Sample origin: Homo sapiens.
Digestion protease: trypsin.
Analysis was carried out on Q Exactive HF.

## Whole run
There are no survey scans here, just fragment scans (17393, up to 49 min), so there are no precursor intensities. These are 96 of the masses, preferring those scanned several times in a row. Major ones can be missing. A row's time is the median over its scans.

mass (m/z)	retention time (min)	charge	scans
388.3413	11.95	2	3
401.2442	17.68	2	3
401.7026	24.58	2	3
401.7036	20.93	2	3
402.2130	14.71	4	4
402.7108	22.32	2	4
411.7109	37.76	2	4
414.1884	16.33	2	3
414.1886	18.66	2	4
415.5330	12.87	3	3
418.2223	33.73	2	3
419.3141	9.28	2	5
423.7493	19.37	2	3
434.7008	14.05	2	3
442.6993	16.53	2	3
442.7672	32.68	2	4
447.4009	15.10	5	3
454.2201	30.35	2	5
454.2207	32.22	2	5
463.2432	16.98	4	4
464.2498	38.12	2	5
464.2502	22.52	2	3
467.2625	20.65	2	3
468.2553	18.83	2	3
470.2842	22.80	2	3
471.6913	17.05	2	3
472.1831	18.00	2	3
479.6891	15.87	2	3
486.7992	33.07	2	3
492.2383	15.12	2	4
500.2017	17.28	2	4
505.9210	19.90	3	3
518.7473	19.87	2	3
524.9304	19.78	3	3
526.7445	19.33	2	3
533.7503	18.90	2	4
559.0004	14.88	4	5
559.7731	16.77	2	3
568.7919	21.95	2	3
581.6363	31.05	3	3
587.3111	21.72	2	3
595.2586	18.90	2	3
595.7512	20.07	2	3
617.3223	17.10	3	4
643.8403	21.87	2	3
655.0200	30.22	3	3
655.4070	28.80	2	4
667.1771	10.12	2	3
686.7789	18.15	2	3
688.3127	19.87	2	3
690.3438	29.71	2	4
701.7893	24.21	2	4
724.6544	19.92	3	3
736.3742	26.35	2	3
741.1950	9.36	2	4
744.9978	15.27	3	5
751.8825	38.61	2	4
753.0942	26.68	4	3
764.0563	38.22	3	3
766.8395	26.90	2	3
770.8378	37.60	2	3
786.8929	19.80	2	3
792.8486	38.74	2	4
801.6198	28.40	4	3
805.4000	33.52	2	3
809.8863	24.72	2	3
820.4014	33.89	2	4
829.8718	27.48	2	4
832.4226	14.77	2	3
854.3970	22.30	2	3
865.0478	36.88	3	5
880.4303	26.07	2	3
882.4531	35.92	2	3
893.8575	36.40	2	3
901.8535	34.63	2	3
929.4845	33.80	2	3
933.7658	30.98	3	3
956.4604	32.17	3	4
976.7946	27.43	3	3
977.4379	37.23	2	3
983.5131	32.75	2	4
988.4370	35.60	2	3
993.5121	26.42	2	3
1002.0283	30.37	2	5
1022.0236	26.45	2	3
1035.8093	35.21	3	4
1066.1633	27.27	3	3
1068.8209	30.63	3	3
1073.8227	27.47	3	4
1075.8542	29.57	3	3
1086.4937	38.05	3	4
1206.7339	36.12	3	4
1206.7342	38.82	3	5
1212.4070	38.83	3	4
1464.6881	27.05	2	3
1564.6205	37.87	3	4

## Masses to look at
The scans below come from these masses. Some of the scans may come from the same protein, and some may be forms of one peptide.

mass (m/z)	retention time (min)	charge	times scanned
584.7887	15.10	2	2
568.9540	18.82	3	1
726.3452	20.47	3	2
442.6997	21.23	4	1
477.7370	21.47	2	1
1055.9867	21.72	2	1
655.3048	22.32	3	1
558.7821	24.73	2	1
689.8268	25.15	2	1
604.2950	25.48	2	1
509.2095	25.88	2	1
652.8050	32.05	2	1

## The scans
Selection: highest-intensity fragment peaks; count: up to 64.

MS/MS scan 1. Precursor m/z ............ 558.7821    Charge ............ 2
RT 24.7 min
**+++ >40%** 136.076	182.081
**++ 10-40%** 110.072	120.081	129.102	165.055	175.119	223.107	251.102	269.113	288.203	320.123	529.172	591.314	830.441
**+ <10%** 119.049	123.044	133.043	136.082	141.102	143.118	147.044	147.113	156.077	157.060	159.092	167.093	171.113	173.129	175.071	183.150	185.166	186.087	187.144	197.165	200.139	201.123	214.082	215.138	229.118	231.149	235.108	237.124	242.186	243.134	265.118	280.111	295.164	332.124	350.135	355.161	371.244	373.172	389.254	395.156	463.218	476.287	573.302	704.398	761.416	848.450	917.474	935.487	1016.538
Putative peptide: KLFSDLGSSY
Certainty: 0.99
Assignments: [(136.076, "imm(Y)"), (182.081, "y1"), (269.113, "y2"), (120.081, "imm(F)"), (591.314, "b5"), (830.441, "b8-H2O"), (251.102, "y2-H2O"), (350.135, "FSD internal"), (704.398, "b6"), (389.254, "b3"), (201.123, "DL-CO internal"), (229.118, "DL internal"), (371.244, "b3-H2O"), (848.450, "b8"), (761.416, "b7"), (935.487, "b9"), (171.113, "LG internal"), (143.118, "LG-CO internal"), (463.218, "LFSD internal"), (175.071, "SS internal"), (235.108, "FS internal"), (242.186, "b2"), (157.060, "SS-H2O internal"), (573.302, "b5-H2O"), (373.172, "SDLG internal"), (917.474, "b9-H2O"), (395.156, "y4-H2O"), (476.287, "b4"), (332.124, "FSD-H2O internal")]

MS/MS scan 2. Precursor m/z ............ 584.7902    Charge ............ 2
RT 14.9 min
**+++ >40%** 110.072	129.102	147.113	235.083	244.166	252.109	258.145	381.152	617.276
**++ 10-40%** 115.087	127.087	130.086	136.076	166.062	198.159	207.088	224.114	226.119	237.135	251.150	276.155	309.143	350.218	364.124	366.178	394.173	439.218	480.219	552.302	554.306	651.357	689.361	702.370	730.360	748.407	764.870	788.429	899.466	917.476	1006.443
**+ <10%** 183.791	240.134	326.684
Putative peptide: NHEVHIYEK
Certainty: 0.99
Assignments: [(110.072, "imm(H)"), (129.102, "y1-H2O"), (252.109, "b2"), (235.083, "b2-NH3"), (147.113, "y1"), (381.152, "b3"), (617.276, "b5"), (258.145, "y2-H2O"), (136.076, "imm(Y)"), (917.476, "y7"), (480.219, "b4"), (439.218, "y3"), (366.178, "HEV internal"), (309.143, "b5^2+"), (130.086, "y1-NH3"), (276.155, "y2"), (224.114, "a2"), (552.302, "y4"), (689.361, "y5"), (350.218, "VHI internal"), (702.370, "a6"), (788.429, "y6"), (730.360, "b6"), (364.124, "b3-NH3"), (251.150, "HI internal"), (899.466, "y7-H2O"), (237.135, "VH internal")]

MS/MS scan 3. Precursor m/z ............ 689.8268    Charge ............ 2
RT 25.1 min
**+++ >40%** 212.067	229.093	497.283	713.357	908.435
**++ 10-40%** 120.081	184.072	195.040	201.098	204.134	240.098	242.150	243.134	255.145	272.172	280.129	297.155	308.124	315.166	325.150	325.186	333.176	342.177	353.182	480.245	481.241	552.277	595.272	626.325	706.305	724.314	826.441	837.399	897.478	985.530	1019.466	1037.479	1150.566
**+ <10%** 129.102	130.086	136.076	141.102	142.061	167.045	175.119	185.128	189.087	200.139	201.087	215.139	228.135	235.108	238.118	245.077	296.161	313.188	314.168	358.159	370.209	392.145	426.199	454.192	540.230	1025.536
Putative peptide: NNLEALEDFE[Carbamidomethyl]K
Certainty: 0.75
Close rivals: another sequence or form (confidence 0.25)
Assignments: [(229.093, "b2"), (908.435, "y7"), (212.067, "b2-NH3"), (342.177, "b3"), (480.245, "y3"), (1037.479, "y8"), (595.272, "y4"), (724.314, "y5"), (837.399, "y6"), (325.150, "b3-NH3"), (333.176, "y2"), (315.166, "y2-H2O"), (120.081, "imm(F)"), (243.134, "LE internal"), (706.305, "y5-H2O"), (1150.566, "y9"), (1019.466, "y8-H2O"), (201.098, "a2"), (185.128, "AL internal"), (454.192, "b4-NH3"), (129.102, "y1-H2O"), (358.159, "LED internal"), (314.168, "LEA internal"), (200.139, "NL-CO internal"), (130.086, "y1-NH3"), (201.087, "EA internal"), (228.135, "NL internal"), (245.077, "ED internal"), (392.145, "EDF internal"), (215.139, "LE-CO internal"), (296.161, "LEA-H2O internal")]

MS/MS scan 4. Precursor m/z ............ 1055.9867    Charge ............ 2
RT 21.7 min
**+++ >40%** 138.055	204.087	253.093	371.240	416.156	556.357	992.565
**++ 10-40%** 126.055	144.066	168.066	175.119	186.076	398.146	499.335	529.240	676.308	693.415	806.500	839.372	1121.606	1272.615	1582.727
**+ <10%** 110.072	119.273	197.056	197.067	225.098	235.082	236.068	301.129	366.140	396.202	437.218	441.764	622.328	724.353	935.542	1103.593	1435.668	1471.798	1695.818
Putative peptide: DHYIFYC[Trioxidation]EGELHGKPVR
Certainty: 0.90
Assignments: [(416.156, "b3"), (253.093, "b2"), (992.565, "y9"), (556.357, "y5"), (371.240, "y3"), (693.415, "y6"), (529.240, "b4"), (806.500, "y7"), (1121.606, "y10"), (839.372, "b6"), (175.119, "y1"), (676.308, "b5"), (398.146, "b3-H2O"), (1582.727, "y13"), (499.335, "y4"), (1435.668, "y12"), (1695.818, "y14"), (225.098, "a2"), (935.542, "y8"), (110.072, "imm(H)"), (301.129, "HY internal"), (1103.593, "y10-H2O"), (235.082, "b2-H2O"), (437.218, "GELH internal")]

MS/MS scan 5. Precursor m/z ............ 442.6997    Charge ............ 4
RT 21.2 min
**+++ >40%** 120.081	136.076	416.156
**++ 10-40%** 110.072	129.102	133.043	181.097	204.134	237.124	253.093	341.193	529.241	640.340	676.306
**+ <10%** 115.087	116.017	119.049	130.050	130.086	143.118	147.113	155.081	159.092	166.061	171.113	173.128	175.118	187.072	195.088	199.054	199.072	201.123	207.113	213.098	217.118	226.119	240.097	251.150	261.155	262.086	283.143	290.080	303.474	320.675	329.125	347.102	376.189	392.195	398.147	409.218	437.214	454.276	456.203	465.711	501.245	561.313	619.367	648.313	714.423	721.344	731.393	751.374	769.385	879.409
Against scan 4, the neutral mass is about 343.19 Da lighter. Shared peaks include that scan's b2, b3, b4 and b5.
Putative peptide: DHYIFYC[Carbamidomethyl]EGELHGK
Certainty: 0.99
Assignments: [(136.076, "imm(Y)"), (120.081, "imm(F)"), (416.156, "b3"), (253.093, "b2"), (529.241, "b4"), (110.072, "imm(H)"), (204.134, "y2"), (341.193, "y3"), (129.102, "y1-H2O"), (133.043, "imm(C(cam))"), (640.340, "y6"), (676.306, "b5"), (262.086, "C[Carbamidomethyl]E-CO internal"), (454.276, "y4"), (147.113, "y1"), (376.189, "y7-H2O^2+"), (195.088, "HG internal"), (290.080, "C[Carbamidomethyl]E internal"), (437.214, "GELH internal"), (130.086, "y1-NH3"), (769.385, "y7"), (398.147, "b3-H2O"), (251.150, "LH internal"), (320.675, "y6^2+"), (751.374, "y7-H2O"), (347.102, "C[Carbamidomethyl]EG internal"), (187.072, "EG internal"), (501.245, "a4"), (456.203, "y8-H2O^2+"), (648.313, "a5")]

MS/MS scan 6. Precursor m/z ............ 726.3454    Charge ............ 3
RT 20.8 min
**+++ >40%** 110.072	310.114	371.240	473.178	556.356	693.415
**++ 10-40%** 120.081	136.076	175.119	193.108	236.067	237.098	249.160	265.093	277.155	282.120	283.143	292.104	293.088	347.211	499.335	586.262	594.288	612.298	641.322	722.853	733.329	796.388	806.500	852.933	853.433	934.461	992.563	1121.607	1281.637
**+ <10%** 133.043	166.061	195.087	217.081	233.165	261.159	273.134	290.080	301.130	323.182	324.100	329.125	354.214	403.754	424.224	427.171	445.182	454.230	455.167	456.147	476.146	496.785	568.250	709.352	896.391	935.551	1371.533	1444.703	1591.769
Compared with scan 4, the neutral mass is about 66.06 Da heavier. The peaks in common include that scan's y1, y3, y4, y5, y6, y7, y9 and y10.
Putative peptide: [Carbamidomethyl]-DHYIFYC[Carbamidomethyl]EGELHGKPVR
Certainty: 0.65
Close rivals: DH[Carbamidomethyl]YIFYC[Carbamidomethyl]EGELHGKPVR (confidence 0.05); another sequence or form (confidence 0.30)
The peaks do not settle the modification site.
Assignments, assuming the first: [(310.114, "b2"), (556.356, "y5"), (693.415, "y6"), (110.072, "imm(H)"), (371.240, "y3"), (473.178, "b3"), (136.076, "imm(Y)"), (992.563, "y9"), (796.388, "y13^2+"), (282.120, "a2"), (347.211, "y6^2+"), (806.500, "y7"), (1281.637, "y11"), (175.119, "y1"), (586.262, "b4"), (1121.607, "y10"), (722.853, "y12^2+"), (249.160, "YI-CO internal"), (292.104, "b2-H2O"), (641.322, "y11^2+"), (277.155, "YI internal"), (853.433, "y14^2+ isotope"), (733.329, "b5"), (120.081, "imm(F)"), (934.461, "y15^2+"), (852.933, "y14^2+"), (499.335, "y4"), (133.043, "imm(C(cam))"), (301.130, "HY internal"), (1444.703, "y12"), (455.167, "b3-H2O"), (424.224, "YIF internal"), (496.785, "y9^2+"), (1591.769, "y13"), (261.159, "IF internal"), (233.165, "IF-CO internal"), (290.080, "C[Carbamidomethyl]E internal"), (403.754, "y7^2+"), (273.134, "HY-CO internal"), (476.146, "C[Carbamidomethyl]EGE internal"), (1371.533, "b10"), (323.182, "HGK internal"), (445.182, "a3"), (568.250, "b4-H2O"), (354.214, "y3-NH3"), (324.100, "YC[Carbamidomethyl] internal"), (195.087, "HG internal"), (896.391, "b6")]

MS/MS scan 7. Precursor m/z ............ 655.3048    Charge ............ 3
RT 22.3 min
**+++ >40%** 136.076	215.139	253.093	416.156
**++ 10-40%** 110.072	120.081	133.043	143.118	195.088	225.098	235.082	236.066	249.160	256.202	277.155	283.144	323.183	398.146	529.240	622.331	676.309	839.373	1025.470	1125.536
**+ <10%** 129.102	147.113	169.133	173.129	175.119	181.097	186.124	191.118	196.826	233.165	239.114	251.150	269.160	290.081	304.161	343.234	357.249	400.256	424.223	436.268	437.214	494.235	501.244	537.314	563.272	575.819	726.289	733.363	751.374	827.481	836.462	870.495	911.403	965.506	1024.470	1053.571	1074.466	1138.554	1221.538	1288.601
Relative to scan 5, this peptide measures about 196.12 Da heavier. Shared peaks include that scan's b2, b3, b4 and b5. Shifted by that mass: scan 5's y1 to 343.234 (y3 here), y2 to 400.256 (y4 here), y3 to 537.314 (y5 here), y6 to 836.462 (y8 here), y7 to 965.506 (y9 here).
Putative peptide: DHYIFYC[Carbamidomethyl]EGELHGKPV
Certainty: 0.99
Assignments: [(253.093, "b2"), (416.156, "b3"), (215.139, "y2"), (136.076, "imm(Y)"), (110.072, "imm(H)"), (120.081, "imm(F)"), (676.309, "b5"), (529.240, "b4"), (323.183, "HGK internal"), (249.160, "YI-CO internal"), (133.043, "imm(C(cam))"), (225.098, "a2"), (195.088, "HG internal"), (277.155, "YI internal"), (839.373, "b6"), (398.146, "b3-H2O"), (235.082, "b2-H2O"), (1125.536, "y10"), (400.256, "y4"), (269.160, "y5^2+"), (836.462, "y8"), (537.314, "y5"), (251.150, "LH internal"), (290.081, "C[Carbamidomethyl]E internal"), (186.124, "GK internal"), (965.506, "y9"), (424.223, "YIF internal"), (437.214, "GELH internal"), (436.268, "LHGK internal"), (1288.601, "y11"), (501.244, "a4"), (563.272, "y10^2+"), (343.234, "y3")]

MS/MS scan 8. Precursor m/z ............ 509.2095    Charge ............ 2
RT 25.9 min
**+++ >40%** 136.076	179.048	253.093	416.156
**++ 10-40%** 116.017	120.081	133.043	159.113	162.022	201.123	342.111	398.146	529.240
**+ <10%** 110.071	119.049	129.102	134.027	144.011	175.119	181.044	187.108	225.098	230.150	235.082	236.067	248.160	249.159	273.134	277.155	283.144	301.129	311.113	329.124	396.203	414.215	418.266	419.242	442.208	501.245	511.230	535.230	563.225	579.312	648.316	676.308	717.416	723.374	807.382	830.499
Against scan 5, this peptide measures about 750.37 Da lighter. The peaks in common include scan 5's b2, b3, b4 and b5.
Putative peptide: DHYIFYC[Carbamidomethyl]
Certainty: 0.98
Assignments: [(179.048, "y1"), (416.156, "b3"), (253.093, "b2"), (136.076, "imm(Y)"), (133.043, "imm(C(cam))"), (529.240, "b4"), (120.081, "imm(F)"), (342.111, "y2"), (398.146, "b3-H2O"), (676.308, "b5"), (110.071, "imm(H)"), (501.245, "a4"), (225.098, "a2"), (648.316, "a5"), (511.230, "b4-H2O"), (277.155, "YI internal"), (235.082, "b2-H2O"), (249.159, "YI-CO internal"), (301.129, "HY internal"), (273.134, "HY-CO internal"), (414.215, "HYI internal")]

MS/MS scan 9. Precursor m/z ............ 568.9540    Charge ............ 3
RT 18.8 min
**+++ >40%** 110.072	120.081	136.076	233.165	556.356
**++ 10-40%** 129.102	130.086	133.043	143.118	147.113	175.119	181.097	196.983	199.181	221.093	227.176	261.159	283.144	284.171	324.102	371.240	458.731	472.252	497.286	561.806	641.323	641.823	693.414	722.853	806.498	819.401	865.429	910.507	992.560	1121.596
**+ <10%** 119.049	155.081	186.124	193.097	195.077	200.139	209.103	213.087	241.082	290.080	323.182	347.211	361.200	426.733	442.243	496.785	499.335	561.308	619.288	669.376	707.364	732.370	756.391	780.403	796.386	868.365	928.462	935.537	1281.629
Relative to scan 4, this peptide measures about 406.12 Da lighter. Shared peaks include that scan's y3, y4, y5, y6, y7, y8, y9 and y10.
Putative peptide: IFYC[Carbamidomethyl]EGELHGKPVR
Certainty: 0.99
Assignments: [(120.081, "imm(F)"), (136.076, "imm(Y)"), (233.165, "a2"), (556.356, "y5"), (110.072, "imm(H)"), (693.414, "y6"), (175.119, "y1"), (371.240, "y3"), (261.159, "b2"), (641.823, "y11^2+ isotope"), (641.323, "y11^2+"), (722.853, "y12^2+"), (992.560, "y9"), (1121.596, "y10"), (806.498, "y7"), (324.102, "YC[Carbamidomethyl] internal"), (133.043, "imm(C(cam))"), (496.785, "y9^2+"), (561.308, "y10^2+"), (499.335, "y4"), (796.386, "y13^2+"), (347.211, "y6^2+"), (290.080, "C[Carbamidomethyl]E internal"), (323.182, "HGK internal"), (186.124, "y3^2+"), (935.537, "y8"), (1281.629, "y11")]

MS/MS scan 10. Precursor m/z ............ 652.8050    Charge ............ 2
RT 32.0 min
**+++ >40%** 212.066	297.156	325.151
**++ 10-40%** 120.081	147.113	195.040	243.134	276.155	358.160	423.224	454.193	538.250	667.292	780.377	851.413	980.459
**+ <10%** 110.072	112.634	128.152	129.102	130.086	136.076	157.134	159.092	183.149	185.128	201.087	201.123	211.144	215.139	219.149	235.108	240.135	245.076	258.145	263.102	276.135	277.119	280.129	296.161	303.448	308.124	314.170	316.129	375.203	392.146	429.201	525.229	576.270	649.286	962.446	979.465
Putative peptide: N[Ammonia-loss]NLEALEDFEK
Certainty: 0.35
Close rivals: NN[Ammonia-loss]LEALEDFEK (confidence 0.35); another sequence or form (confidence 0.30)
The peaks do not settle the modification site.
Assignments, assuming the first: [(212.066, "b2"), (297.156, "a3"), (325.151, "b3"), (195.040, "b2-NH3"), (120.081, "imm(F)"), (780.377, "y6"), (454.193, "b4"), (851.413, "y7"), (980.459, "y8"), (423.224, "y3"), (667.292, "y5"), (538.250, "y4"), (147.113, "y1"), (243.134, "LE internal"), (358.160, "LED internal"), (276.155, "y2"), (962.446, "y8-H2O"), (129.102, "y1-H2O"), (258.145, "y2-H2O"), (235.108, "DF-CO internal"), (392.146, "EDF internal"), (525.229, "b5"), (263.102, "DF internal"), (314.170, "LEA internal"), (130.086, "y1-NH3"), (215.139, "LE-CO internal"), (649.286, "y5-H2O"), (245.076, "ED internal"), (277.119, "FE internal"), (429.201, "ALED internal"), (296.161, "LEA-H2O internal"), (157.134, "AL-CO internal"), (201.087, "EA internal"), (308.124, "b3-NH3"), (185.128, "AL internal")]

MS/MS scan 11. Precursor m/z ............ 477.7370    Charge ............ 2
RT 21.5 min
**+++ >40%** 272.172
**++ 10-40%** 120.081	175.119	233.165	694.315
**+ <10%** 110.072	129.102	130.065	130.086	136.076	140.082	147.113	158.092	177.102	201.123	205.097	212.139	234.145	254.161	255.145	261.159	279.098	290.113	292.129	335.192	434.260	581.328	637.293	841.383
Putative peptide: IFGSYDPR
Certainty: 0.99
Assignments: [(272.172, "y2"), (120.081, "imm(F)"), (233.165, "a2"), (694.315, "y6"), (175.119, "y1"), (841.383, "y7"), (255.145, "y2-NH3"), (261.159, "b2"), (136.076, "imm(Y)"), (254.161, "y2-H2O"), (177.102, "FG-CO internal"), (205.097, "FG internal"), (279.098, "YD internal"), (637.293, "y5"), (158.092, "y1-NH3"), (292.129, "FGS internal")]

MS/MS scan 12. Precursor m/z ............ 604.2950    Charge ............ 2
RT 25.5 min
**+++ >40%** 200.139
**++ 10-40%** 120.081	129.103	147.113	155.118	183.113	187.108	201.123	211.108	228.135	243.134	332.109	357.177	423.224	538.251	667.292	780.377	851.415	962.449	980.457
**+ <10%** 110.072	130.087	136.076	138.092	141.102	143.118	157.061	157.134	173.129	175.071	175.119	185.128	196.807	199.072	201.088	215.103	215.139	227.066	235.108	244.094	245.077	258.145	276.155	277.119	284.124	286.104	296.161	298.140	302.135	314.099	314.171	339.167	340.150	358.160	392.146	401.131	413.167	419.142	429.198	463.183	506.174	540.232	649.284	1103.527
Putative peptide: NLEALEDFEK
Certainty: 0.99
Assignments: [(200.139, "a2"), (228.135, "b2"), (851.415, "y7"), (980.457, "y8"), (423.224, "y3"), (538.251, "y4"), (120.081, "imm(F)"), (667.292, "y5"), (357.177, "b3"), (780.377, "y6"), (147.113, "y1"), (962.449, "y8-H2O"), (211.108, "b2-NH3"), (129.103, "y1-H2O"), (243.134, "LE internal"), (358.160, "LED internal"), (245.077, "ED internal"), (276.155, "y2"), (215.139, "LE-CO internal"), (258.145, "y2-H2O"), (340.150, "b3-NH3"), (130.087, "y1-NH3"), (201.088, "EA internal"), (157.134, "AL-CO internal"), (314.171, "LEA internal"), (185.128, "AL internal"), (649.284, "y5-H2O"), (392.146, "EDF internal"), (296.161, "LEA-H2O internal"), (227.066, "ED-H2O internal"), (277.119, "FE internal"), (429.198, "ALED internal"), (339.167, "b3-H2O")]

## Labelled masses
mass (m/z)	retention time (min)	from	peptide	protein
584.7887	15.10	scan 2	NHEVHIYEK	ARPC1B
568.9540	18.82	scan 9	IFYC[Carbamidomethyl]EGELHGKPVR	LCN1
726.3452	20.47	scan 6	[Carbamidomethyl]-DHYIFYC[Carbamidomethyl]EGELHGKPVR (uncertain)	LCN1, if the peptide is right
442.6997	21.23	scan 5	DHYIFYC[Carbamidomethyl]EGELHGK	LCN1
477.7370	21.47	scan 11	IFGSYDPR	CTSG
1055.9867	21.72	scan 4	DHYIFYC[Trioxidation]EGELHGKPVR	LCN1
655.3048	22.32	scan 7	DHYIFYC[Carbamidomethyl]EGELHGKPV	LCN1
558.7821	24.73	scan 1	KLFSDLGSSY	FAM3D
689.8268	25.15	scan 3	NNLEALEDFE[Carbamidomethyl]K (uncertain)	LCN1 (or a close relative), if the peptide is right
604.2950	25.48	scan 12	NLEALEDFEK	LCN1 (or a close relative)
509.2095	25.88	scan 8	DHYIFYC[Carbamidomethyl]	LCN1 (or a close relative)
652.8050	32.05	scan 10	N[Ammonia-loss]NLEALEDFEK (only a guess)	LCN1 (or a close relative), if the peptide is right

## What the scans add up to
- Scans 4, 5, 7, 8, 9 and 12: 6 peptides of Lipocalin-1 (LCN1, P31025). These scans cover residues 113-129 and 141-150 of its 176 residues. 2 of the peptides could also come from a close relative. Scans 3, 6 and 10 may belong here too.